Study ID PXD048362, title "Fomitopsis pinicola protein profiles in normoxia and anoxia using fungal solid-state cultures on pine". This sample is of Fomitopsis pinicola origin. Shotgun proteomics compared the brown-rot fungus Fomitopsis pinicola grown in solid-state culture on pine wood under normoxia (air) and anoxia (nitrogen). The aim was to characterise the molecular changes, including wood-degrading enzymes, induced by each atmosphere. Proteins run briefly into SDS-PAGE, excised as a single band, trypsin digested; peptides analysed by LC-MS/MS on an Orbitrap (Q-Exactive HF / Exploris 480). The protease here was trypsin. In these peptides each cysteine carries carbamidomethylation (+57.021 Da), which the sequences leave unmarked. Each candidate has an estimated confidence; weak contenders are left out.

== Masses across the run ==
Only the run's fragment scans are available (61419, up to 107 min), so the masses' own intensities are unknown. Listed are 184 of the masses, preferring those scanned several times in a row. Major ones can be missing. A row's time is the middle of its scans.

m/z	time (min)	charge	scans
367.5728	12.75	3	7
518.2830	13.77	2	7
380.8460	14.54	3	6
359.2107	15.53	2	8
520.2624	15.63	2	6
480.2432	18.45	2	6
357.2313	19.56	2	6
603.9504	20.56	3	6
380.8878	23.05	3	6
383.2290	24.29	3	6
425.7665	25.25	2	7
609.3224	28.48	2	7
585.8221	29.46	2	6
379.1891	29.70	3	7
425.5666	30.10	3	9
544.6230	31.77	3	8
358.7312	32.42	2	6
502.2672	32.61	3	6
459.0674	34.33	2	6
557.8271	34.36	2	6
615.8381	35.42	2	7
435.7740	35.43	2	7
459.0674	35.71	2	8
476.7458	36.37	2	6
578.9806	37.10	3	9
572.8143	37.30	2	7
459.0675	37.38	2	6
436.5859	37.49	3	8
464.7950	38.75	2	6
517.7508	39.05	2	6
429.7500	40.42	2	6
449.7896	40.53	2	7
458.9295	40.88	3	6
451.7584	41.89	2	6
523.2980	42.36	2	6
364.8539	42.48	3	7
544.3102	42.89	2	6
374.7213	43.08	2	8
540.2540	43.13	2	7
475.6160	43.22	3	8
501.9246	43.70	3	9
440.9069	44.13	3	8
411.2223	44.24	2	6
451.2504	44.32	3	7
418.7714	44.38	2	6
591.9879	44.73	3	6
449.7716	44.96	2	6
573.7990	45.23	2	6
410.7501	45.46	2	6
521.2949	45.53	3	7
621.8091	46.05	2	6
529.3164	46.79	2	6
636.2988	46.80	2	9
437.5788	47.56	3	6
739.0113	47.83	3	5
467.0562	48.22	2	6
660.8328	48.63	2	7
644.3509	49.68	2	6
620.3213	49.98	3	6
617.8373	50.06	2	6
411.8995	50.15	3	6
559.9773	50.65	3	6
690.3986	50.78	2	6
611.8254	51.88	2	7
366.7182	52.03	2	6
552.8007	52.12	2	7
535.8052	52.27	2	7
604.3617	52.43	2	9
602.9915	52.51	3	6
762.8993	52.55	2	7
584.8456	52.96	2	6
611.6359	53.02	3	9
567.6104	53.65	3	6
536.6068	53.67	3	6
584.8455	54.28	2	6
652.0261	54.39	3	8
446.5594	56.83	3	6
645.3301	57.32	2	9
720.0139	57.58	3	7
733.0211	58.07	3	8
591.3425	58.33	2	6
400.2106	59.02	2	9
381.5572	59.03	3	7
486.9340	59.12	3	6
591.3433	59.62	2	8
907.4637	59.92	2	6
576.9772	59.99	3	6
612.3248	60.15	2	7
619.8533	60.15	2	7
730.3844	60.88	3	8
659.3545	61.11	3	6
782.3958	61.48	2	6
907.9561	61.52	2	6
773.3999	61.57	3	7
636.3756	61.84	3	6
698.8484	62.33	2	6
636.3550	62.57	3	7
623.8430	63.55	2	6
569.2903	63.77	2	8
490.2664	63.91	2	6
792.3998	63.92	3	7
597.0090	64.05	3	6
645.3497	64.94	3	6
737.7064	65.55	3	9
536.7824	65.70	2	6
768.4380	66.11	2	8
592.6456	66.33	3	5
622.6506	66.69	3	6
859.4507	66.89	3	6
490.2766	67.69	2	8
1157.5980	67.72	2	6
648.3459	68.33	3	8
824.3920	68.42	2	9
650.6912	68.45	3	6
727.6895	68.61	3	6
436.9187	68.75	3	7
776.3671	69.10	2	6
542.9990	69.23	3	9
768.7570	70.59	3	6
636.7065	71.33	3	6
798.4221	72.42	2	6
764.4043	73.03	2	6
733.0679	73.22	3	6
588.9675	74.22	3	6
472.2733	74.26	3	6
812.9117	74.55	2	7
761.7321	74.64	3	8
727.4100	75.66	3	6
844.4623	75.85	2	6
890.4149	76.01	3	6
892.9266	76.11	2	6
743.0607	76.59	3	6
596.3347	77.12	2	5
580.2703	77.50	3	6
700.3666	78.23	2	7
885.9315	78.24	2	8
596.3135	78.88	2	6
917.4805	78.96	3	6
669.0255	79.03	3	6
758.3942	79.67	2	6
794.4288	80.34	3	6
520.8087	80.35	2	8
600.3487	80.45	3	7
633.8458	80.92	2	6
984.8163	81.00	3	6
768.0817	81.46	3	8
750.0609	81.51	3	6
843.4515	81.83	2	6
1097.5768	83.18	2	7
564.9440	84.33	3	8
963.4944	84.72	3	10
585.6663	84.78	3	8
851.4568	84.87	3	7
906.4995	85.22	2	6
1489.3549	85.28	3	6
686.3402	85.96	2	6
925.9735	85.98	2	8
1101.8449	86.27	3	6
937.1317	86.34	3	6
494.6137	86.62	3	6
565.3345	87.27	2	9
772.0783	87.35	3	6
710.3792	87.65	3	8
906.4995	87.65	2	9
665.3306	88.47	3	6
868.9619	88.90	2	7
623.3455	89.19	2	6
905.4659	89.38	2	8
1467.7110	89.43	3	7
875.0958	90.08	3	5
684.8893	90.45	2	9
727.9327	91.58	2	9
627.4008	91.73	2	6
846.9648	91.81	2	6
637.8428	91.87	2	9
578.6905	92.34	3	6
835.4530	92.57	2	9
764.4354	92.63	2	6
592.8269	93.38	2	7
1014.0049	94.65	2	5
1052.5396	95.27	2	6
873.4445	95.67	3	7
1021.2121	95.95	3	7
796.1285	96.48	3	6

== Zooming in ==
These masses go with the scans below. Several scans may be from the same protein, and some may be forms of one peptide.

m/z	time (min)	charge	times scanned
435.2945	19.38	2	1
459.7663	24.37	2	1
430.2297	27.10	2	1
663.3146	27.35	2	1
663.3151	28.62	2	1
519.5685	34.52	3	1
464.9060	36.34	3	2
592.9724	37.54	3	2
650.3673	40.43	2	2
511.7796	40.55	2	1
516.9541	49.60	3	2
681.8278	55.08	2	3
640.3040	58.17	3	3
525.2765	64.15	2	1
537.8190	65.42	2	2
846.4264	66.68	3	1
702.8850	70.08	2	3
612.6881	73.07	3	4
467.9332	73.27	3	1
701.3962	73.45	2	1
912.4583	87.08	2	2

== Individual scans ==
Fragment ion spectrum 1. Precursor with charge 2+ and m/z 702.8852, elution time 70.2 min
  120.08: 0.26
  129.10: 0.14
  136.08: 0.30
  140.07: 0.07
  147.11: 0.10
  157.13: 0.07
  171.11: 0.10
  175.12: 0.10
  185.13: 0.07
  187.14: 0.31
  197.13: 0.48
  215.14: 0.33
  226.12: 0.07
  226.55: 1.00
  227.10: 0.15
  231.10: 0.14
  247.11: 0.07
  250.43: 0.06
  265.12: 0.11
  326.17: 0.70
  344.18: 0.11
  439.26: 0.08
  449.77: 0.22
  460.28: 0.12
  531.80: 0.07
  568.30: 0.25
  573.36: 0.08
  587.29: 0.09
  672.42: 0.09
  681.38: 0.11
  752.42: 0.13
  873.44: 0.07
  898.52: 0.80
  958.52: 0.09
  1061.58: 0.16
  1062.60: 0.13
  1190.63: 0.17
Proposed sequence: LTEYPEVLEIAK [0.99]
Peak labels:
  120.08: 0.26 "?"
  129.10: 0.14 "y1-H2O"
  136.08: 0.30 "immonium Y"
  140.07: 0.07 "?"
  147.11: 0.10 "y1"
  157.13: 0.07 "IA-CO internal"
  171.11: 0.10 "?"
  175.12: 0.10 "?"
  185.13: 0.07 "IA internal"
  187.14: 0.31 "a2"
  197.13: 0.48 "b2-H2O"
  215.14: 0.33 "b2"
  226.12: 0.07 "?"
  226.55: 1.00 "?"
  227.10: 0.15 "PE internal"
  231.10: 0.14 "TE internal"
  247.11: 0.07 "?"
  250.43: 0.06 "?"
  265.12: 0.11 "?"
  326.17: 0.70 "b3-H2O"
  344.18: 0.11 "b3"
  439.26: 0.08 "?"
  449.77: 0.22 "y8²⁺"
  460.28: 0.12 "y4"
  531.80: 0.07 "?"
  568.30: 0.25 "PEVLE internal"
  573.36: 0.08 "y5"
  587.29: 0.09 "?"
  672.42: 0.09 "y6"
  681.38: 0.11 "PEVLEI internal"
  752.42: 0.13 "?"
  873.44: 0.07 "?"
  898.52: 0.80 "y8"
  958.52: 0.09 "?"
  1061.58: 0.16 "y9"
  1062.60: 0.13 "?"
  1190.63: 0.17 "y10"

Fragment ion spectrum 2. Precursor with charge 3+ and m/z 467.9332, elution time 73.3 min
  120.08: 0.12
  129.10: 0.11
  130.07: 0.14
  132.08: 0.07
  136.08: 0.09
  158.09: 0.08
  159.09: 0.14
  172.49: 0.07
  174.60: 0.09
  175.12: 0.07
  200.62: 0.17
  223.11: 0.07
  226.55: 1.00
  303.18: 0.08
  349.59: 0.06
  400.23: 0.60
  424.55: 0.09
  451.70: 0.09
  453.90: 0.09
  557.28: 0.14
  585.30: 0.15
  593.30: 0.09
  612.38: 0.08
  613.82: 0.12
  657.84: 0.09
Proposed sequence: NALYSGLALVPGAR [0.90]
Peak labels:
  120.08: 0.12 "?"
  129.10: 0.11 "?"
  130.07: 0.14 "?"
  132.08: 0.07 "?"
  136.08: 0.09 "immonium Y"
  158.09: 0.08 "a2"
  159.09: 0.14 "?"
  172.49: 0.07 "?"
  174.60: 0.09 "?"
  175.12: 0.07 "y1"
  200.62: 0.17 "y4²⁺"
  223.11: 0.07 "?"
  226.55: 1.00 "?"
  303.18: 0.08 "y3"
  349.59: 0.06 "?"
  400.23: 0.60 "y4"
  424.55: 0.09 "?"
  451.70: 0.09 "?"
  453.90: 0.09 "?"
  557.28: 0.14 "?"
  585.30: 0.15 "?"
  593.30: 0.09 "?"
  612.38: 0.08 "y6"
  613.82: 0.12 "?"
  657.84: 0.09 "?"

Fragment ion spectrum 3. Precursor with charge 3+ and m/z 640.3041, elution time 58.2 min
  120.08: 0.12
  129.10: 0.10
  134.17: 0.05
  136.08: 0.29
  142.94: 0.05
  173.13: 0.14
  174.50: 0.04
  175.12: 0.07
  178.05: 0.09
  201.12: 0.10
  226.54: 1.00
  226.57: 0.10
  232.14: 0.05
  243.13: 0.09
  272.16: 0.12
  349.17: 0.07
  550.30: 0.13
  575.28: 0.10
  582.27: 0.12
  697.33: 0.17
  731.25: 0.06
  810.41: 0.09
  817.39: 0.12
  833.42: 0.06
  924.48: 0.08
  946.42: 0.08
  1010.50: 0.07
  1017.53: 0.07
Proposed sequence: HLDLAM(ox)IYENQDEVGR [0.99]
Peak labels:
  120.08: 0.12 "?"
  129.10: 0.10 "?"
  134.17: 0.05 "?"
  136.08: 0.29 "immonium Y"
  142.94: 0.05 "?"
  173.13: 0.14 "?"
  174.50: 0.04 "?"
  175.12: 0.07 "y1"
  178.05: 0.09 "?"
  201.12: 0.10 "?"
  226.54: 1.00 "?"
  226.57: 0.10 "?"
  232.14: 0.05 "y2"
  243.13: 0.09 "?"
  272.16: 0.12 "?"
  349.17: 0.07 "b6²⁺"
  550.30: 0.13 "b5"
  575.28: 0.10 "y5"
  582.27: 0.12 "?"
  697.33: 0.17 "b6"
  731.25: 0.06 "?"
  810.41: 0.09 "b7"
  817.39: 0.12 "y7"
  833.42: 0.06 "?"
  924.48: 0.08 "?"
  946.42: 0.08 "y8"
  1010.50: 0.07 "?"
  1017.53: 0.07 "?"

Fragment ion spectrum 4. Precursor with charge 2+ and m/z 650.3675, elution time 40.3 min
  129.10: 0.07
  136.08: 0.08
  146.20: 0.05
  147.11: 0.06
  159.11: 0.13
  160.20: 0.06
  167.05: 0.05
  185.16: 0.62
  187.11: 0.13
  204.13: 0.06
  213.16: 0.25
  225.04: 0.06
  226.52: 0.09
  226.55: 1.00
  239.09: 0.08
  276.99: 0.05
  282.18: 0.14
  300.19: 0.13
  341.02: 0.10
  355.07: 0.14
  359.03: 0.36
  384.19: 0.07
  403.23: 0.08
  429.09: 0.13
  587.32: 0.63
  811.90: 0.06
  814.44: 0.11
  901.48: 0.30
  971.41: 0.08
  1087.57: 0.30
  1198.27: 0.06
Proposed sequence: LVSVSNLPSAQGK [0.99]
Peak labels:
  129.10: 0.07 "y1-H2O"
  136.08: 0.08 "?"
  146.20: 0.05 "?"
  147.11: 0.06 "y1"
  159.11: 0.13 "?"
  160.20: 0.06 "?"
  167.05: 0.05 "?"
  185.16: 0.62 "a2"
  187.11: 0.13 "y2-NH3"
  204.13: 0.06 "y2"
  213.16: 0.25 "b2"
  225.04: 0.06 "?"
  226.52: 0.09 "?"
  226.55: 1.00 "?"
  239.09: 0.08 "?"
  276.99: 0.05 "?"
  282.18: 0.14 "b3-H2O"
  300.19: 0.13 "b3"
  341.02: 0.10 "?"
  355.07: 0.14 "?"
  359.03: 0.36 "?"
  384.19: 0.07 "PSAQ internal"
  403.23: 0.08 "y4"
  429.09: 0.13 "?"
  587.32: 0.63 "y6"
  811.90: 0.06 "?"
  814.44: 0.11 "y8"
  901.48: 0.30 "y9"
  971.41: 0.08 "?"
  1087.57: 0.30 "y11"
  1198.27: 0.06 "?"

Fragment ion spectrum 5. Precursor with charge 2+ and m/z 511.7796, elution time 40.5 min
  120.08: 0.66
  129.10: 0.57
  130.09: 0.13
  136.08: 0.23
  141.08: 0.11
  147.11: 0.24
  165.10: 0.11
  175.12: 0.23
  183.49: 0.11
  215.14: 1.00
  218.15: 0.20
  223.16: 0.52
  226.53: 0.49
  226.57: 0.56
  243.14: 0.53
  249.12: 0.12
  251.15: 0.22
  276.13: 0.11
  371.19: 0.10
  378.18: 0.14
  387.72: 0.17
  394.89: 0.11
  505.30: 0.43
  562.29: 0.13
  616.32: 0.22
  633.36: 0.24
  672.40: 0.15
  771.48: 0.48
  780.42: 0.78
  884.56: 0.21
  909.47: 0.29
Proposed sequence: LEFQSSLAK [0.99]
Peak labels:
  120.08: 0.66 "immonium F"
  129.10: 0.57 "y1-H2O"
  130.09: 0.13 "y1-NH3"
  136.08: 0.23 "?"
  141.08: 0.11 "?"
  147.11: 0.24 "y1"
  165.10: 0.11 "?"
  175.12: 0.23 "?"
  183.49: 0.11 "?"
  215.14: 1.00 "a2"
  218.15: 0.20 "y2"
  223.16: 0.52 "?"
  226.53: 0.49 "?"
  226.57: 0.56 "?"
  243.14: 0.53 "b2"
  249.12: 0.12 "?"
  251.15: 0.22 "?"
  276.13: 0.11 "FQ internal"
  371.19: 0.10 "?"
  378.18: 0.14 "?"
  387.72: 0.17 "?"
  394.89: 0.11 "?"
  505.30: 0.43 "y5"
  562.29: 0.13 "?"
  616.32: 0.22 "y6-NH3"
  633.36: 0.24 "y6"
  672.40: 0.15 "?"
  771.48: 0.48 "?"
  780.42: 0.78 "y7"
  884.56: 0.21 "?"
  909.47: 0.29 "y8"

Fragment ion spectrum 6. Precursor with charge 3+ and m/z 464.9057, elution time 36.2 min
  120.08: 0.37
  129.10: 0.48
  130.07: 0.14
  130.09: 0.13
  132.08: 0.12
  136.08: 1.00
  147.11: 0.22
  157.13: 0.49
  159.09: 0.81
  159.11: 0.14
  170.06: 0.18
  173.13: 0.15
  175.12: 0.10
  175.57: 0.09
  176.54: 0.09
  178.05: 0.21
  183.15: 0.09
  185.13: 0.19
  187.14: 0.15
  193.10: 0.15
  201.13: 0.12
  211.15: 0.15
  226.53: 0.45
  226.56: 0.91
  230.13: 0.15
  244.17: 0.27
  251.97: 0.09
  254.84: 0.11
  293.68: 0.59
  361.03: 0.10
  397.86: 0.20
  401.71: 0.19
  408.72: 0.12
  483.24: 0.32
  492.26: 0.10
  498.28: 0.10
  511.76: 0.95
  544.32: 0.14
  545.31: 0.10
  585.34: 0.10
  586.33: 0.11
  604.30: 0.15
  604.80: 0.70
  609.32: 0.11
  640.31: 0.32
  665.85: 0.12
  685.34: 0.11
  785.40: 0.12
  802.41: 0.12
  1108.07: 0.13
Proposed sequence: LAWGYTDASRPR [0.99]
Peak labels:
  120.08: 0.37 "?"
  129.10: 0.48 "?"
  130.07: 0.14 "?"
  130.09: 0.13 "?"
  132.08: 0.12 "?"
  136.08: 1.00 "immonium Y"
  147.11: 0.22 "?"
  157.13: 0.49 "a2"
  159.09: 0.81 "immonium W"
  159.11: 0.14 "?"
  170.06: 0.18 "?"
  173.13: 0.15 "?"
  175.12: 0.10 "y1"
  175.57: 0.09 "?"
  176.54: 0.09 "?"
  178.05: 0.21 "?"
  183.15: 0.09 "?"
  185.13: 0.19 "b2"
  187.14: 0.15 "?"
  193.10: 0.15 "?"
  201.13: 0.12 "?"
  211.15: 0.15 "?"
  226.53: 0.45 "?"
  226.56: 0.91 "?"
  230.13: 0.15 "?"
  244.17: 0.27 "?"
  251.97: 0.09 "?"
  254.84: 0.11 "?"
  293.68: 0.59 "y5²⁺"
  361.03: 0.10 "?"
  397.86: 0.20 "?"
  401.71: 0.19 "y7²⁺"
  408.72: 0.12 "?"
  483.24: 0.32 "y8²⁺"
  492.26: 0.10 "?"
  498.28: 0.10 "y4-NH3"
  511.76: 0.95 "y9²⁺"
  544.32: 0.14 "?"
  545.31: 0.10 "?"
  585.34: 0.10 "?"
  586.33: 0.11 "?"
  604.30: 0.15 "?"
  604.80: 0.70 "y10²⁺"
  609.32: 0.11 "?"
  640.31: 0.32 "y11²⁺"
  665.85: 0.12 "?"
  685.34: 0.11 "?"
  785.40: 0.12 "y7-NH3"
  802.41: 0.12 "y7"
  1108.07: 0.13 "?"

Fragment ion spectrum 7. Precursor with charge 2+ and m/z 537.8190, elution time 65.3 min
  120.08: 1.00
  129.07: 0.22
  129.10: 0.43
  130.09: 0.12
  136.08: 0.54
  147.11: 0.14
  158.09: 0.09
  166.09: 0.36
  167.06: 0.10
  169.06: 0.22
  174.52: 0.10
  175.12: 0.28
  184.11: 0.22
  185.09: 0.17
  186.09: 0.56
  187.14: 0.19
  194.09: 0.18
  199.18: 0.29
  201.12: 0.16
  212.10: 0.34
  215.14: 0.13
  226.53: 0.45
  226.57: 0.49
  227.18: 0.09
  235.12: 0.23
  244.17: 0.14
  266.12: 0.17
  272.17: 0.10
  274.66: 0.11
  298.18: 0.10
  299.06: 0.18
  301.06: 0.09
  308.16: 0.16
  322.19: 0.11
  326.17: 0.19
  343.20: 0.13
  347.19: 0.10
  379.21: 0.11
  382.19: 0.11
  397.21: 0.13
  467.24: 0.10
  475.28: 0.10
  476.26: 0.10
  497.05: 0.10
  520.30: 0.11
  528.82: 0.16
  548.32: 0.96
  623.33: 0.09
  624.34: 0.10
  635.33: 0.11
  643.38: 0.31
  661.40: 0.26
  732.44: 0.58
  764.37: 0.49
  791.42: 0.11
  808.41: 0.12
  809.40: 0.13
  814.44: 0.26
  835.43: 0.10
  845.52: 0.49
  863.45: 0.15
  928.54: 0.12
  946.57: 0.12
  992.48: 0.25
Proposed sequence: QTIALPYLR [0.99]
Peak labels:
  120.08: 1.00 "?"
  129.07: 0.22 "?"
  129.10: 0.43 "?"
  130.09: 0.12 "?"
  136.08: 0.54 "immonium Y"
  147.11: 0.14 "?"
  158.09: 0.09 "y1-NH3"
  166.09: 0.36 "?"
  167.06: 0.10 "?"
  169.06: 0.22 "?"
  174.52: 0.10 "?"
  175.12: 0.28 "y1"
  184.11: 0.22 "?"
  185.09: 0.17 "?"
  186.09: 0.56 "?"
  187.14: 0.19 "?"
  194.09: 0.18 "?"
  199.18: 0.29 "?"
  201.12: 0.16 "?"
  212.10: 0.34 "b2-H2O"
  215.14: 0.13 "?"
  226.53: 0.45 "?"
  226.57: 0.49 "?"
  227.18: 0.09 "?"
  235.12: 0.23 "?"
  244.17: 0.14 "?"
  266.12: 0.17 "?"
  272.17: 0.10 "?"
  274.66: 0.11 "y4²⁺"
  298.18: 0.10 "?"
  299.06: 0.18 "?"
  301.06: 0.09 "?"
  308.16: 0.16 "?"
  322.19: 0.11 "?"
  326.17: 0.19 "b3-NH3"
  343.20: 0.13 "?"
  347.19: 0.10 "?"
  379.21: 0.11 "?"
  382.19: 0.11 "?"
  397.21: 0.13 "b4-NH3"
  467.24: 0.10 "?"
  475.28: 0.10 "?"
  476.26: 0.10 "?"
  497.05: 0.10 "?"
  520.30: 0.11 "?"
  528.82: 0.16 "p-H2O²⁺"
  548.32: 0.96 "y4"
  623.33: 0.09 "?"
  624.34: 0.10 "?"
  635.33: 0.11 "?"
  643.38: 0.31 "?"
  661.40: 0.26 "y5"
  732.44: 0.58 "y6"
  764.37: 0.49 "?"
  791.42: 0.11 "?"
  808.41: 0.12 "?"
  809.40: 0.13 "?"
  814.44: 0.26 "?"
  835.43: 0.10 "?"
  845.52: 0.49 "y7"
  863.45: 0.15 "?"
  928.54: 0.12 "?"
  946.57: 0.12 "y8"
  992.48: 0.25 "?"

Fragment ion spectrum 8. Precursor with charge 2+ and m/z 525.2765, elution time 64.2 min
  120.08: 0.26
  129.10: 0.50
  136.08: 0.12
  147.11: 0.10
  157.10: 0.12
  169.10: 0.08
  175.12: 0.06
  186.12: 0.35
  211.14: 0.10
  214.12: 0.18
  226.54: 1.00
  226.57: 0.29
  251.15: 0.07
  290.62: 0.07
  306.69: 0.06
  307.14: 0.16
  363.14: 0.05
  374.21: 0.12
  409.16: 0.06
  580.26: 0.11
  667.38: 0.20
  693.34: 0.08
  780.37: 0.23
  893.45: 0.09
Proposed sequence: GVLSLSWCK [0.99]
Peak labels:
  120.08: 0.26 "?"
  129.10: 0.50 "a2"
  136.08: 0.12 "?"
  147.11: 0.10 "y1"
  157.10: 0.12 "b2"
  169.10: 0.08 "?"
  175.12: 0.06 "?"
  186.12: 0.35 "?"
  211.14: 0.10 "?"
  214.12: 0.18 "?"
  226.54: 1.00 "?"
  226.57: 0.29 "?"
  251.15: 0.07 "?"
  290.62: 0.07 "?"
  306.69: 0.06 "?"
  307.14: 0.16 "y2"
  363.14: 0.05 "?"
  374.21: 0.12 "?"
  409.16: 0.06 "?"
  580.26: 0.11 "y4"
  667.38: 0.20 "?"
  693.34: 0.08 "y5"
  780.37: 0.23 "y6"
  893.45: 0.09 "y7"

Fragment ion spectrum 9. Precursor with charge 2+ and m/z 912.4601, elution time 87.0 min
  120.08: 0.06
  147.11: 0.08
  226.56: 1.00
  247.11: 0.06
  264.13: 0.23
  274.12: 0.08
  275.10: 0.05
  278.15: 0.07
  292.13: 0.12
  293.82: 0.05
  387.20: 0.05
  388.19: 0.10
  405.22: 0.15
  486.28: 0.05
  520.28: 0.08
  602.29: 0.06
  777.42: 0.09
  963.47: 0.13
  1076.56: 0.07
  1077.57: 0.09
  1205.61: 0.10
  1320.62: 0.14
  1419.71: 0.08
Proposed sequence: QYLVDELGEGTVELMK [0.99]
Peak labels:
  120.08: 0.06 "?"
  147.11: 0.08 "y1"
  226.56: 1.00 "?"
  247.11: 0.06 "?"
  264.13: 0.23 "a2"
  274.12: 0.08 "b2-H2O"
  275.10: 0.05 "b2-NH3"
  278.15: 0.07 "y2"
  292.13: 0.12 "b2"
  293.82: 0.05 "?"
  387.20: 0.05 "b3-H2O"
  388.19: 0.10 "b3-NH3"
  405.22: 0.15 "b3"
  486.28: 0.05 "b4-H2O"
  520.28: 0.08 "y4"
  602.29: 0.06 "b5-NH3"
  777.42: 0.09 "y7"
  963.47: 0.13 "y9"
  1076.56: 0.07 "y10"
  1077.57: 0.09 "?"
  1205.61: 0.10 "y11"
  1320.62: 0.14 "y12"
  1419.71: 0.08 "y13"

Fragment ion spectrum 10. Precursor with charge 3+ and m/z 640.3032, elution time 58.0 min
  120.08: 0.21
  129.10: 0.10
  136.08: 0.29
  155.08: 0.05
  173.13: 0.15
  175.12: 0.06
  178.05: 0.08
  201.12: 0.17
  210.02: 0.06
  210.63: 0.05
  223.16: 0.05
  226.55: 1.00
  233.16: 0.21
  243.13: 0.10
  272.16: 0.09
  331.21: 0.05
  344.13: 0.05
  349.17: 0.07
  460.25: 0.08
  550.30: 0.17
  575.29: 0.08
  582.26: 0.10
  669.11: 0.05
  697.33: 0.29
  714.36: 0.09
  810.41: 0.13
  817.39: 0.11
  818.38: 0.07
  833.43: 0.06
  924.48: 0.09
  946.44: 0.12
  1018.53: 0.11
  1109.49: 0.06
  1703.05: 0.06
The same precursor as scan 3 and at about the same time. The peaks in common include scan 3's b5, b6, b6²⁺, b7, y1, y5, y7 and y8.
Proposed sequence: HLDLAM(ox)IYENQDEVGR [0.99]
Peak labels:
  120.08: 0.21 "?"
  129.10: 0.10 "?"
  136.08: 0.29 "immonium Y"
  155.08: 0.05 "?"
  173.13: 0.15 "?"
  175.12: 0.06 "y1"
  178.05: 0.08 "?"
  201.12: 0.17 "?"
  210.02: 0.06 "?"
  210.63: 0.05 "?"
  223.16: 0.05 "a2"
  226.55: 1.00 "?"
  233.16: 0.21 "?"
  243.13: 0.10 "?"
  272.16: 0.09 "?"
  331.21: 0.05 "y3"
  344.13: 0.05 "?"
  349.17: 0.07 "b6²⁺"
  460.25: 0.08 "y4"
  550.30: 0.17 "b5"
  575.29: 0.08 "y5"
  582.26: 0.10 "?"
  669.11: 0.05 "?"
  697.33: 0.29 "b6"
  714.36: 0.09 "?"
  810.41: 0.13 "b7"
  817.39: 0.11 "y7"
  818.38: 0.07 "?"
  833.43: 0.06 "?"
  924.48: 0.09 "?"
  946.44: 0.12 "y8"
  1018.53: 0.11 "?"
  1109.49: 0.06 "y9"
  1703.05: 0.06 "?"

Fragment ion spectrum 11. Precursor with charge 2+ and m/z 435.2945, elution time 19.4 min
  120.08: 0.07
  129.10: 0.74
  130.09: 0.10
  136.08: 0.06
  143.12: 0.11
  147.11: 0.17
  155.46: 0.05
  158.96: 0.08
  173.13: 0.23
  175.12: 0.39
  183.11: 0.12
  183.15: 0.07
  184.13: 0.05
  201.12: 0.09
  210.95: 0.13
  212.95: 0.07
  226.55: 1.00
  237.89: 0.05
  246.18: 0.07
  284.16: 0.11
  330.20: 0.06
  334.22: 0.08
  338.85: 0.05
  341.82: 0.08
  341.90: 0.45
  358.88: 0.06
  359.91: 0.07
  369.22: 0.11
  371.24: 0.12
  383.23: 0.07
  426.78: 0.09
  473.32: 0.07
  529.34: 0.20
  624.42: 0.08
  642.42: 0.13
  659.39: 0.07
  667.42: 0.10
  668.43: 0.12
Proposed sequence: KVIPSVVK [0.99]
Peak labels:
  120.08: 0.07 "?"
  129.10: 0.74 "y1-H2O"
  130.09: 0.10 "y1-NH3"
  136.08: 0.06 "?"
  143.12: 0.11 "?"
  147.11: 0.17 "y1"
  155.46: 0.05 "?"
  158.96: 0.08 "?"
  173.13: 0.23 "?"
  175.12: 0.39 "?"
  183.11: 0.12 "?"
  183.15: 0.07 "?"
  184.13: 0.05 "?"
  201.12: 0.09 "?"
  210.95: 0.13 "?"
  212.95: 0.07 "?"
  226.55: 1.00 "?"
  237.89: 0.05 "?"
  246.18: 0.07 "y2"
  284.16: 0.11 "?"
  330.20: 0.06 "?"
  334.22: 0.08 "?"
  338.85: 0.05 "?"
  341.82: 0.08 "?"
  341.90: 0.45 "?"
  358.88: 0.06 "?"
  359.91: 0.07 "?"
  369.22: 0.11 "?"
  371.24: 0.12 "y7²⁺"
  383.23: 0.07 "?"
  426.78: 0.09 "p-NH3²⁺"
  473.32: 0.07 "?"
  529.34: 0.20 "y5"
  624.42: 0.08 "b6"
  642.42: 0.13 "y6"
  659.39: 0.07 "?"
  667.42: 0.10 "?"
  668.43: 0.12 "?"

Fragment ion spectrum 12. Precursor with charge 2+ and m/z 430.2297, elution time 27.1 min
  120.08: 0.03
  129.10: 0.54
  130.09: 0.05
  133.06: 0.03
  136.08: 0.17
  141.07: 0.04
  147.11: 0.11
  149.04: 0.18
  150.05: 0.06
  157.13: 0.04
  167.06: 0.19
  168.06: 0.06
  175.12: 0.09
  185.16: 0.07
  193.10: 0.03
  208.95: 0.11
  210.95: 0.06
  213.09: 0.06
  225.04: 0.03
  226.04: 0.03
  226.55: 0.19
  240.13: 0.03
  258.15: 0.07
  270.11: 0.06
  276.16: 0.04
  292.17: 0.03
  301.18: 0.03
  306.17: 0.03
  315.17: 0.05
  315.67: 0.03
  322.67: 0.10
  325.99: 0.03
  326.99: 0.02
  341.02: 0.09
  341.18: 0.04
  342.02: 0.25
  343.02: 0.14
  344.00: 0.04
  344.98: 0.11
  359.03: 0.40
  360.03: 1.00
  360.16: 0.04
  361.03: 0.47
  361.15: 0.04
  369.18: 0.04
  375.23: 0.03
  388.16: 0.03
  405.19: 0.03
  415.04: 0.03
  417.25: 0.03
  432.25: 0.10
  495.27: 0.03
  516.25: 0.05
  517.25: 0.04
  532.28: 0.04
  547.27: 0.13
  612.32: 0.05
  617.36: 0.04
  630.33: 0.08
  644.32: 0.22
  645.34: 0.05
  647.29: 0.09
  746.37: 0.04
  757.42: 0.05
Proposed sequence: LVDDLER [0.90]
Peak labels:
  120.08: 0.03 "?"
  129.10: 0.54 "?"
  130.09: 0.05 "?"
  133.06: 0.03 "?"
  136.08: 0.17 "?"
  141.07: 0.04 "?"
  147.11: 0.11 "?"
  149.04: 0.18 "?"
  150.05: 0.06 "?"
  157.13: 0.04 "?"
  167.06: 0.19 "?"
  168.06: 0.06 "?"
  175.12: 0.09 "y1"
  185.16: 0.07 "a2"
  193.10: 0.03 "?"
  208.95: 0.11 "?"
  210.95: 0.06 "?"
  213.09: 0.06 "?"
  225.04: 0.03 "?"
  226.04: 0.03 "?"
  226.55: 0.19 "?"
  240.13: 0.03 "?"
  258.15: 0.07 "?"
  270.11: 0.06 "?"
  276.16: 0.04 "?"
  292.17: 0.03 "?"
  301.18: 0.03 "?"
  306.17: 0.03 "?"
  315.17: 0.05 "?"
  315.67: 0.03 "?"
  322.67: 0.10 "?"
  325.99: 0.03 "?"
  326.99: 0.02 "?"
  341.02: 0.09 "?"
  341.18: 0.04 "?"
  342.02: 0.25 "?"
  343.02: 0.14 "?"
  344.00: 0.04 "?"
  344.98: 0.11 "?"
  359.03: 0.40 "?"
  360.03: 1.00 "?"
  360.16: 0.04 "?"
  361.03: 0.47 "?"
  361.15: 0.04 "?"
  369.18: 0.04 "?"
  375.23: 0.03 "?"
  388.16: 0.03 "?"
  405.19: 0.03 "?"
  415.04: 0.03 "?"
  417.25: 0.03 "y3"
  432.25: 0.10 "?"
  495.27: 0.03 "?"
  516.25: 0.05 "?"
  517.25: 0.04 "?"
  532.28: 0.04 "y4"
  547.27: 0.13 "?"
  612.32: 0.05 "?"
  617.36: 0.04 "?"
  630.33: 0.08 "?"
  644.32: 0.22 "?"
  645.34: 0.05 "?"
  647.29: 0.09 "y5"
  746.37: 0.04 "y6"
  757.42: 0.05 "?"

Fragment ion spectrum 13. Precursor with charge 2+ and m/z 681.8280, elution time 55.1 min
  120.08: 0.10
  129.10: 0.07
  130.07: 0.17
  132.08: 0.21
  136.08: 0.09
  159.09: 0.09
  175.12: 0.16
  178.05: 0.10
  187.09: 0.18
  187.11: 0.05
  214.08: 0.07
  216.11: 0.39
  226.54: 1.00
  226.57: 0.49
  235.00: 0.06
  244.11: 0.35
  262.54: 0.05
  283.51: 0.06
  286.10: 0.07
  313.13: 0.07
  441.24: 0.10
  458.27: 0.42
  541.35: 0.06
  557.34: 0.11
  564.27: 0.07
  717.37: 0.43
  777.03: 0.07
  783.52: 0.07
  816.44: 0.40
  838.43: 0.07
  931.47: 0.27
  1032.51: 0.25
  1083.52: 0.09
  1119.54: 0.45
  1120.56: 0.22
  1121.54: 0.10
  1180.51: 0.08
Proposed sequence: GWSTDVCVPVSR [0.99]
Peak labels:
  120.08: 0.10 "?"
  129.10: 0.07 "?"
  130.07: 0.17 "?"
  132.08: 0.21 "?"
  136.08: 0.09 "?"
  159.09: 0.09 "immonium W"
  175.12: 0.16 "y1"
  178.05: 0.10 "?"
  187.09: 0.18 "?"
  187.11: 0.05 "VS internal"
  214.08: 0.07 "?"
  216.11: 0.39 "a2"
  226.54: 1.00 "?"
  226.57: 0.49 "?"
  235.00: 0.06 "?"
  244.11: 0.35 "b2"
  262.54: 0.05 "?"
  283.51: 0.06 "?"
  286.10: 0.07 "?"
  313.13: 0.07 "b3-H2O"
  441.24: 0.10 "y4-NH3"
  458.27: 0.42 "y4"
  541.35: 0.06 "?"
  557.34: 0.11 "y5"
  564.27: 0.07 "?"
  717.37: 0.43 "y6"
  777.03: 0.07 "?"
  783.52: 0.07 "?"
  816.44: 0.40 "y7"
  838.43: 0.07 "?"
  931.47: 0.27 "y8"
  1032.51: 0.25 "y9"
  1083.52: 0.09 "?"
  1119.54: 0.45 "y10"
  1120.56: 0.22 "?"
  1121.54: 0.10 "?"
  1180.51: 0.08 "?"

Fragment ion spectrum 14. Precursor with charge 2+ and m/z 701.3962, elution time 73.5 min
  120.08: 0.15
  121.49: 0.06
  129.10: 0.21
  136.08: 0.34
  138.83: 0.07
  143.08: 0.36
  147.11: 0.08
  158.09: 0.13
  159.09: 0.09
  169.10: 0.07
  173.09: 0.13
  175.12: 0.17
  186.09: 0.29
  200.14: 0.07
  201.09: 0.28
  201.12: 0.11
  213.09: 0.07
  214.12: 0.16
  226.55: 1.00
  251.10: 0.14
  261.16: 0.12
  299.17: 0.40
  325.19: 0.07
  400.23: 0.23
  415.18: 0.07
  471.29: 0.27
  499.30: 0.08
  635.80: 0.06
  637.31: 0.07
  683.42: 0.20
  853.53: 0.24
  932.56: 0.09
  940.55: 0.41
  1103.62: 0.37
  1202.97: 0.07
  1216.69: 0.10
Proposed sequence: NALYSGLALVPGAR [0.99]
Peak labels:
  120.08: 0.15 "?"
  121.49: 0.06 "?"
  129.10: 0.21 "?"
  136.08: 0.34 "immonium Y"
  138.83: 0.07 "?"
  143.08: 0.36 "?"
  147.11: 0.08 "?"
  158.09: 0.13 "a2"
  159.09: 0.09 "?"
  169.10: 0.07 "?"
  173.09: 0.13 "?"
  175.12: 0.17 "y1"
  186.09: 0.29 "b2"
  200.14: 0.07 "?"
  201.09: 0.28 "?"
  201.12: 0.11 "?"
  213.09: 0.07 "?"
  214.12: 0.16 "?"
  226.55: 1.00 "?"
  251.10: 0.14 "YS internal"
  261.16: 0.12 "?"
  299.17: 0.40 "b3"
  325.19: 0.07 "VPGA internal"
  400.23: 0.23 "y4"
  415.18: 0.07 "?"
  471.29: 0.27 "?"
  499.30: 0.08 "y5"
  635.80: 0.06 "?"
  637.31: 0.07 "?"
  683.42: 0.20 "y7"
  853.53: 0.24 "y9"
  932.56: 0.09 "?"
  940.55: 0.41 "y10"
  1103.62: 0.37 "y11"
  1202.97: 0.07 "?"
  1216.69: 0.10 "y12"

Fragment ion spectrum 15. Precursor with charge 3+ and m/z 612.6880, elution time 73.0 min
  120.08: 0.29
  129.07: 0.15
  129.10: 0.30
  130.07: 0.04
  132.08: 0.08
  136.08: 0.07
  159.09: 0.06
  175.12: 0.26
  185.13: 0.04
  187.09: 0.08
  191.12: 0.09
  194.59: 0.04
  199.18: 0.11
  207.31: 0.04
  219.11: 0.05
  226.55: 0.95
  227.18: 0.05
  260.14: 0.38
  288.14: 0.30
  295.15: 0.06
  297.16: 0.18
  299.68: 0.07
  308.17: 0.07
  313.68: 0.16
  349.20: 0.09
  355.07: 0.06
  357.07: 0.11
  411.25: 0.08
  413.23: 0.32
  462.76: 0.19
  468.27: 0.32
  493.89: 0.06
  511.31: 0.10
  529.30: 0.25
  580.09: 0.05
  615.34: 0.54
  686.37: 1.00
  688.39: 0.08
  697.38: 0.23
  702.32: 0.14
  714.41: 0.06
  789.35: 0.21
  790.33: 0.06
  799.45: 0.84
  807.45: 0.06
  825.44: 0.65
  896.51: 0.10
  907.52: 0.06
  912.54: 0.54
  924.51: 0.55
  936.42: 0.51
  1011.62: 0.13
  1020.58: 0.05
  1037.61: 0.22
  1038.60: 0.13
Proposed sequence: unknown

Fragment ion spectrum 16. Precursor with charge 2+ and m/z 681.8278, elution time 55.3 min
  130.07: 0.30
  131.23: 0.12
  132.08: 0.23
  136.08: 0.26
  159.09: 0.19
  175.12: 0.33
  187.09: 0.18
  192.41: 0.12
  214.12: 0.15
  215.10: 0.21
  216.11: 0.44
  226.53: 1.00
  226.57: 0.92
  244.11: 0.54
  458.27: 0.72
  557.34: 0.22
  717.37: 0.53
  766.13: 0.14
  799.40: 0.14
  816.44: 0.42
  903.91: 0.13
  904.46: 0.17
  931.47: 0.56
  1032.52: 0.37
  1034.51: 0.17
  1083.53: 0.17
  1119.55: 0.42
Same precursor as scan 13 and at about the same time. The peaks in common include scan 13's y1, y4, y5, y6, y7, y8, y9 and y10.
Proposed sequence: GWSTDVCVPVSR [0.99]
Peak labels:
  130.07: 0.30 "?"
  131.23: 0.12 "?"
  132.08: 0.23 "?"
  136.08: 0.26 "?"
  159.09: 0.19 "immonium W"
  175.12: 0.33 "y1"
  187.09: 0.18 "?"
  192.41: 0.12 "?"
  214.12: 0.15 "?"
  215.10: 0.21 "DV internal"
  216.11: 0.44 "a2"
  226.53: 1.00 "?"
  226.57: 0.92 "?"
  244.11: 0.54 "b2"
  458.27: 0.72 "y4"
  557.34: 0.22 "y5"
  717.37: 0.53 "y6"
  766.13: 0.14 "?"
  799.40: 0.14 "?"
  816.44: 0.42 "y7"
  903.91: 0.13 "?"
  904.46: 0.17 "?"
  931.47: 0.56 "y8"
  1032.52: 0.37 "y9"
  1034.51: 0.17 "?"
  1083.53: 0.17 "?"
  1119.55: 0.42 "y10"

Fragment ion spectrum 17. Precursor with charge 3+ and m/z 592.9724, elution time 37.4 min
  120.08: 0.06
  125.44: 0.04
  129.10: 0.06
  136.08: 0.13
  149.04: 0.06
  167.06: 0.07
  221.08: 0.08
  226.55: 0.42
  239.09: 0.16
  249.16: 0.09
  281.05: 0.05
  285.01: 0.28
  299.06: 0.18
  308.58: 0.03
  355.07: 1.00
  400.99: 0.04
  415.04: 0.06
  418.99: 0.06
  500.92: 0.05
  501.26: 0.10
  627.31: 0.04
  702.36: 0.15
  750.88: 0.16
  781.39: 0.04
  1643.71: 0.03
Proposed sequence: IYPPEESETDRLVTK [0.60]
Peak labels:
  120.08: 0.06 "?"
  125.44: 0.04 "?"
  129.10: 0.06 "y1-H2O"
  136.08: 0.13 "immonium Y"
  149.04: 0.06 "?"
  167.06: 0.07 "?"
  221.08: 0.08 "?"
  226.55: 0.42 "?"
  239.09: 0.16 "?"
  249.16: 0.09 "a2"
  281.05: 0.05 "?"
  285.01: 0.28 "?"
  299.06: 0.18 "?"
  308.58: 0.03 "?"
  355.07: 1.00 "?"
  400.99: 0.04 "?"
  415.04: 0.06 "?"
  418.99: 0.06 "?"
  500.92: 0.05 "y13³⁺"
  501.26: 0.10 "?"
  627.31: 0.04 "?"
  702.36: 0.15 "y12²⁺"
  750.88: 0.16 "y13²⁺"
  781.39: 0.04 "?"
  1643.71: 0.03 "?"

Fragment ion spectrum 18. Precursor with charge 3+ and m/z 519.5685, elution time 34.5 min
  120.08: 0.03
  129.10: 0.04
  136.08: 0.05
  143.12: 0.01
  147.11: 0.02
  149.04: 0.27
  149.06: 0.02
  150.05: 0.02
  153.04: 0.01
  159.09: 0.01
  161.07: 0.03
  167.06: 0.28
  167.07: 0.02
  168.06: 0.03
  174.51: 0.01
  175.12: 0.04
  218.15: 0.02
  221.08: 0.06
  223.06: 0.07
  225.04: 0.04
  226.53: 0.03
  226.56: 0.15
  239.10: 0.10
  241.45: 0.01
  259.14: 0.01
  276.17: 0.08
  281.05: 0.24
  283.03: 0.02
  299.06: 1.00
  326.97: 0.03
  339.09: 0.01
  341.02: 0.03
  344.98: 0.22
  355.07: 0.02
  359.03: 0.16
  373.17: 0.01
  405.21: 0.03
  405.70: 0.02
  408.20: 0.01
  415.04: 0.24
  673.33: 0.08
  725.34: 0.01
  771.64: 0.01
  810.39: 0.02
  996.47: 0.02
Proposed sequence: GMSDVAWHPDNATR [0.90]
Peak labels:
  120.08: 0.03 "?"
  129.10: 0.04 "?"
  136.08: 0.05 "?"
  143.12: 0.01 "?"
  147.11: 0.02 "?"
  149.04: 0.27 "?"
  149.06: 0.02 "?"
  150.05: 0.02 "?"
  153.04: 0.01 "?"
  159.09: 0.01 "immonium W"
  161.07: 0.03 "a2"
  167.06: 0.28 "?"
  167.07: 0.02 "?"
  168.06: 0.03 "?"
  174.51: 0.01 "?"
  175.12: 0.04 "y1"
  218.15: 0.02 "?"
  221.08: 0.06 "?"
  223.06: 0.07 "?"
  225.04: 0.04 "?"
  226.53: 0.03 "?"
  226.56: 0.15 "?"
  239.10: 0.10 "?"
  241.45: 0.01 "?"
  259.14: 0.01 "y2-NH3"
  276.17: 0.08 "y2"
  281.05: 0.24 "?"
  283.03: 0.02 "?"
  299.06: 1.00 "?"
  326.97: 0.03 "?"
  339.09: 0.01 "?"
  341.02: 0.03 "?"
  344.98: 0.22 "?"
  355.07: 0.02 "?"
  359.03: 0.16 "?"
  373.17: 0.01 "?"
  405.21: 0.03 "?"
  405.70: 0.02 "y7²⁺"
  408.20: 0.01 "?"
  415.04: 0.24 "?"
  673.33: 0.08 "y6"
  725.34: 0.01 "?"
  771.64: 0.01 "?"
  810.39: 0.02 "y7"
  996.47: 0.02 "y8"

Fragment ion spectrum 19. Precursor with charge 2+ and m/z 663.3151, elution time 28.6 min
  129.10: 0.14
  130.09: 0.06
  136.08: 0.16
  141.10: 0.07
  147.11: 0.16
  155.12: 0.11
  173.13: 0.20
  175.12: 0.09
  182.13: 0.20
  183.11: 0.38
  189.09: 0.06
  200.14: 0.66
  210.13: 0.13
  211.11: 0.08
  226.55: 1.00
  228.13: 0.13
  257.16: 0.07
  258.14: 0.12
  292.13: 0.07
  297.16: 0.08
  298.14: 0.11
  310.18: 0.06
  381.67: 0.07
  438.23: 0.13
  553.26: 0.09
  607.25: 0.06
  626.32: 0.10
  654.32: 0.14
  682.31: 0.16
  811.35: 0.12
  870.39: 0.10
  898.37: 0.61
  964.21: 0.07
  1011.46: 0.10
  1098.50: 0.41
Proposed sequence: QVSLSEEDYQK [0.99]
Peak labels:
  129.10: 0.14 "y1-H2O"
  130.09: 0.06 "y1-NH3"
  136.08: 0.16 "immonium Y"
  141.10: 0.07 "?"
  147.11: 0.16 "y1"
  155.12: 0.11 "?"
  173.13: 0.20 "?"
  175.12: 0.09 "?"
  182.13: 0.20 "?"
  183.11: 0.38 "?"
  189.09: 0.06 "?"
  200.14: 0.66 "a2"
  210.13: 0.13 "b2-H2O"
  211.11: 0.08 "b2-NH3"
  226.55: 1.00 "?"
  228.13: 0.13 "b2"
  257.16: 0.07 "y2-H2O"
  258.14: 0.12 "y2-NH3"
  292.13: 0.07 "YQ internal"
  297.16: 0.08 "b3-H2O"
  298.14: 0.11 "b3-NH3"
  310.18: 0.06 "?"
  381.67: 0.07 "?"
  438.23: 0.13 "y3"
  553.26: 0.09 "y4"
  607.25: 0.06 "?"
  626.32: 0.10 "b6-H2O"
  654.32: 0.14 "p-H2O²⁺"
  682.31: 0.16 "y5"
  811.35: 0.12 "y6"
  870.39: 0.10 "b8-H2O"
  898.37: 0.61 "y7"
  964.21: 0.07 "?"
  1011.46: 0.10 "y8"
  1098.50: 0.41 "y9"

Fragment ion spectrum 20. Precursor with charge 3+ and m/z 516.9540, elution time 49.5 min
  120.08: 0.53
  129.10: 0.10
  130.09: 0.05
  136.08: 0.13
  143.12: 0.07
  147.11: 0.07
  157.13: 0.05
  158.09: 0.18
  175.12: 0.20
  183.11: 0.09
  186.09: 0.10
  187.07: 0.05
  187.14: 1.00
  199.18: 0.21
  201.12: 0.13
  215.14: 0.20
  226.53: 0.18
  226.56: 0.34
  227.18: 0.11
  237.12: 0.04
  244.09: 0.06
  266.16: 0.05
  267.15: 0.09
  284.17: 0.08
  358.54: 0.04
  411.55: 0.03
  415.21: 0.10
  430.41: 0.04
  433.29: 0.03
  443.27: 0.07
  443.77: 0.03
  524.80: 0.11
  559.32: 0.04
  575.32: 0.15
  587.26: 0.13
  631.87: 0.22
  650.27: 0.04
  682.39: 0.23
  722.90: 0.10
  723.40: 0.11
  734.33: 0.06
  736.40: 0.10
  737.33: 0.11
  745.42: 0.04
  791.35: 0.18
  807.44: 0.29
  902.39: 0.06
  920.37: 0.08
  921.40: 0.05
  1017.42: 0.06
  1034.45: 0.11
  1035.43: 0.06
Proposed sequence: NATLTYLAAGRLER [0.90]
Peak labels:
  120.08: 0.53 "?"
  129.10: 0.10 "?"
  130.09: 0.05 "?"
  136.08: 0.13 "immonium Y"
  143.12: 0.07 "?"
  147.11: 0.07 "?"
  157.13: 0.05 "?"
  158.09: 0.18 "a2"
  175.12: 0.20 "y1"
  183.11: 0.09 "?"
  186.09: 0.10 "b2"
  187.07: 0.05 "?"
  187.14: 1.00 "?"
  199.18: 0.21 "?"
  201.12: 0.13 "?"
  215.14: 0.20 "?"
  226.53: 0.18 "?"
  226.56: 0.34 "?"
  227.18: 0.11 "?"
  237.12: 0.04 "?"
  244.09: 0.06 "?"
  266.16: 0.05 "?"
  267.15: 0.09 "?"
  284.17: 0.08 "?"
  358.54: 0.04 "?"
  411.55: 0.03 "?"
  415.21: 0.10 "?"
  430.41: 0.04 "?"
  433.29: 0.03 "?"
  443.27: 0.07 "y8²⁺"
  443.77: 0.03 "?"
  524.80: 0.11 "y9²⁺"
  559.32: 0.04 "?"
  575.32: 0.15 "y10²⁺"
  587.26: 0.13 "?"
  631.87: 0.22 "y11²⁺"
  650.27: 0.04 "?"
  682.39: 0.23 "y12²⁺"
  722.90: 0.10 "?"
  723.40: 0.11 "?"
  734.33: 0.06 "?"
  736.40: 0.10 "?"
  737.33: 0.11 "?"
  745.42: 0.04 "?"
  791.35: 0.18 "?"
  807.44: 0.29 "?"
  902.39: 0.06 "?"
  920.37: 0.08 "?"
  921.40: 0.05 "?"
  1017.42: 0.06 "?"
  1034.45: 0.11 "?"
  1035.43: 0.06 "?"
Likely co-fragmented peptide: TLADINEGFGDMHK [z=3] - y1 147.11, b2 215.14, y2 284.17, y3 415.21, y5 587.26, y6 734.33, y7 791.35

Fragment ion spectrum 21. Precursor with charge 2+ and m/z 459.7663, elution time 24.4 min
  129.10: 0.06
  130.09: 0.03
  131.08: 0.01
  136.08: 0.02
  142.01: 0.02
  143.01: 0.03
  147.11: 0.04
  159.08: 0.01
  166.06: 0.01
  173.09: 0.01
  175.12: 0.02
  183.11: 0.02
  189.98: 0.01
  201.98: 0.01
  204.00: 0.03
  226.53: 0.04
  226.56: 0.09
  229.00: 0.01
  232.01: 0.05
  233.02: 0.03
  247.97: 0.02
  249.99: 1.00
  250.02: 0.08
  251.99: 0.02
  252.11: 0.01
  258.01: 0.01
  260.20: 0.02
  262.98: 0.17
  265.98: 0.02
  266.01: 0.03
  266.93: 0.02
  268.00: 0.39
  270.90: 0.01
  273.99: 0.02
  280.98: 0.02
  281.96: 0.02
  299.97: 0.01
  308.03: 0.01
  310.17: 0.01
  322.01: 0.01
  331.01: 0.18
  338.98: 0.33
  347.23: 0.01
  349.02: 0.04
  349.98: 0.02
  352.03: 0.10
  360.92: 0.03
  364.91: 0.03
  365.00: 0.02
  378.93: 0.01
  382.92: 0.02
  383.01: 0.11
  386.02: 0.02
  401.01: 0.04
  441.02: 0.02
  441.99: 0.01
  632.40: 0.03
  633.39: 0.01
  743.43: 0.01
Proposed sequence: ASQATLSLK [0.90]
Peak labels:
  129.10: 0.06 "y1-H2O"
  130.09: 0.03 "y1-NH3"
  131.08: 0.01 "a2"
  136.08: 0.02 "?"
  142.01: 0.02 "?"
  143.01: 0.03 "?"
  147.11: 0.04 "y1"
  159.08: 0.01 "b2"
  166.06: 0.01 "?"
  173.09: 0.01 "?"
  175.12: 0.02 "?"
  183.11: 0.02 "?"
  189.98: 0.01 "?"
  201.98: 0.01 "?"
  204.00: 0.03 "?"
  226.53: 0.04 "?"
  226.56: 0.09 "?"
  229.00: 0.01 "?"
  232.01: 0.05 "?"
  233.02: 0.03 "?"
  247.97: 0.02 "?"
  249.99: 1.00 "?"
  250.02: 0.08 "?"
  251.99: 0.02 "?"
  252.11: 0.01 "?"
  258.01: 0.01 "?"
  260.20: 0.02 "y2"
  262.98: 0.17 "?"
  265.98: 0.02 "?"
  266.01: 0.03 "?"
  266.93: 0.02 "?"
  268.00: 0.39 "?"
  270.90: 0.01 "?"
  273.99: 0.02 "?"
  280.98: 0.02 "?"
  281.96: 0.02 "?"
  299.97: 0.01 "?"
  308.03: 0.01 "?"
  310.17: 0.01 "?"
  322.01: 0.01 "?"
  331.01: 0.18 "?"
  338.98: 0.33 "?"
  347.23: 0.01 "y3"
  349.02: 0.04 "?"
  349.98: 0.02 "?"
  352.03: 0.10 "?"
  360.92: 0.03 "?"
  364.91: 0.03 "?"
  365.00: 0.02 "?"
  378.93: 0.01 "?"
  382.92: 0.02 "?"
  383.01: 0.11 "?"
  386.02: 0.02 "?"
  401.01: 0.04 "?"
  441.02: 0.02 "?"
  441.99: 0.01 "?"
  632.40: 0.03 "y6"
  633.39: 0.01 "?"
  743.43: 0.01 "y7-NH3"

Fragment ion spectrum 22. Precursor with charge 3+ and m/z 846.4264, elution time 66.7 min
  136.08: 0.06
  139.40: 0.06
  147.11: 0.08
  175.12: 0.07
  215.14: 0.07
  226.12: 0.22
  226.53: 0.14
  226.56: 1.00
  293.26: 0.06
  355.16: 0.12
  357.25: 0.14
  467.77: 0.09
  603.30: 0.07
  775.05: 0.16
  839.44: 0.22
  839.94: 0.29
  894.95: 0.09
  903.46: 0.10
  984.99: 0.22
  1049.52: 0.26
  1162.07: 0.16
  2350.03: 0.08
Proposed sequence: LTPQEYQGSTSSPLDFQVIRDR [0.90]
Peak labels:
  136.08: 0.06 "immonium Y"
  139.40: 0.06 "?"
  147.11: 0.08 "?"
  175.12: 0.07 "y1"
  215.14: 0.07 "b2"
  226.12: 0.22 "?"
  226.53: 0.14 "?"
  226.56: 1.00 "?"
  293.26: 0.06 "?"
  355.16: 0.12 "PQE internal"
  357.25: 0.14 "?"
  467.77: 0.09 "?"
  603.30: 0.07 "?"
  775.05: 0.16 "y20³⁺"
  839.44: 0.22 "y15²⁺"
  839.94: 0.29 "y15²⁺ 13C"
  894.95: 0.09 "y16-NH3²⁺"
  903.46: 0.10 "y16²⁺"
  984.99: 0.22 "y17²⁺"
  1049.52: 0.26 "y18²⁺"
  1162.07: 0.16 "y20²⁺"
  2350.03: 0.08 "?"

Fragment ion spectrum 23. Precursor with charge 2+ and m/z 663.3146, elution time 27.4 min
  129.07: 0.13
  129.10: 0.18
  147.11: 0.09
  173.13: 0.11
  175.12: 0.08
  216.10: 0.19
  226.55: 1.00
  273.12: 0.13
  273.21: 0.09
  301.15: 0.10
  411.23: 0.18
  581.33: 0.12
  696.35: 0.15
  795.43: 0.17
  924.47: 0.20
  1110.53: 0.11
Proposed sequence: TNGEEVDAVTYK [0.99]
Peak labels:
  129.07: 0.13 "?"
  129.10: 0.18 "y1-H2O"
  147.11: 0.09 "y1"
  173.13: 0.11 "?"
  175.12: 0.08 "?"
  216.10: 0.19 "b2"
  226.55: 1.00 "?"
  273.12: 0.13 "b3"
  273.21: 0.09 "?"
  301.15: 0.10 "?"
  411.23: 0.18 "y3"
  581.33: 0.12 "y5"
  696.35: 0.15 "?"
  795.43: 0.17 "y7"
  924.47: 0.20 "y8"
  1110.53: 0.11 "y10"

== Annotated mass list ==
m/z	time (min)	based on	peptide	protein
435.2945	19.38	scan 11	KVIPSVVK	NADP-dependent oxidoreductase domain-containing protein (S8EC24)
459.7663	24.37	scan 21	ASQATLSLK	Protein transport protein SEC31 (S8ESB8)
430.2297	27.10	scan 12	LVDDLER	Protein transport protein SEC31 (S8ESB8)
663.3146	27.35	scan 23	TNGEEVDAVTYK	Protein transport protein SEC31 (S8ESB8)
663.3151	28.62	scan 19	QVSLSEEDYQK	NADP-dependent oxidoreductase domain-containing protein (S8EC24)
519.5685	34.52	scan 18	GMSDVAWHPDNATR	Protein transport protein SEC31 (S8ESB8)
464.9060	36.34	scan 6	LAWGYTDASRPR	Protein transport protein SEC31 (S8ESB8)
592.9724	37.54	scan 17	IYPPEESETDRLVTK (uncertain)	Protein transport protein SEC31 (S8ESB8), if the peptide is right
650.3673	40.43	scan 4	LVSVSNLPSAQGK	Protein transport protein SEC31 (S8ESB8)
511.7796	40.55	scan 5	LEFQSSLAK	Protein transport protein SEC31 (S8ESB8)
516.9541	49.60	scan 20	NATLTYLAAGRLER	Protein transport protein SEC31 (S8ESB8)
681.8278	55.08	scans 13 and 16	GWSTDVCVPVSR	D-lactate dehydrogenase (cytochrome) (S8FJL4)
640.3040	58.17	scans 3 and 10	HLDLAM(ox)IYENQDEVGR	NADP-dependent oxidoreductase domain-containing protein (S8EC24)
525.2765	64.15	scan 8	GVLSLSWCK	Protein transport protein SEC31 (S8ESB8)
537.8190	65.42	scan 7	QTIALPYLR	Protein transport protein SEC31 (S8ESB8)
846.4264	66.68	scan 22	LTPQEYQGSTSSPLDFQVIRDR	Protein transport protein SEC31 (S8ESB8)
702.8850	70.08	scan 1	LTEYPEVLEIAK	NADP-dependent oxidoreductase domain-containing protein (S8EC24)
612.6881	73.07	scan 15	unlabelled	-
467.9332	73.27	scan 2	NALYSGLALVPGAR	D-lactate dehydrogenase (cytochrome) (S8FJL4)
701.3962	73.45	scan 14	NALYSGLALVPGAR	D-lactate dehydrogenase (cytochrome) (S8FJL4)
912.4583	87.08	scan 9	QYLVDELGEGTVELMK	D-lactate dehydrogenase (cytochrome) (S8FJL4)

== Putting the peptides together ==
- Scans 1, 3, 10, 11 and 19: 4 peptides of NADP-dependent oxidoreductase domain-containing protein (FOMPIDRAFT_1022858, S8EC24, Fomitopsis schrenkii). These scans cover residues 44-59, 63-70, 229-240 and 277-287 of its 329 residues.
- Scans 2, 9, 13, 14 and 16: 3 peptides of D-lactate dehydrogenase (cytochrome) (FOMPIDRAFT_129619, S8FJL4, Fomitopsis schrenkii). These scans cover residues 413-438 and 513-528 of its 585 residues.
- Scans 4, 5, 6, 7, 8, 12, 18, 20, 21, 22 and 23: 11 peptides of Protein transport protein SEC31 (FOMPIDRAFT_1021433, S8ESB8, Fomitopsis schrenkii). These scans cover residues 78-89, 239-252, 286-294, 387-395, 415-427, 736-744, 793-801, 818-831, 890-901, 931-952 and 1394-1400 of its 1468 residues. Scan 17 may belong here too.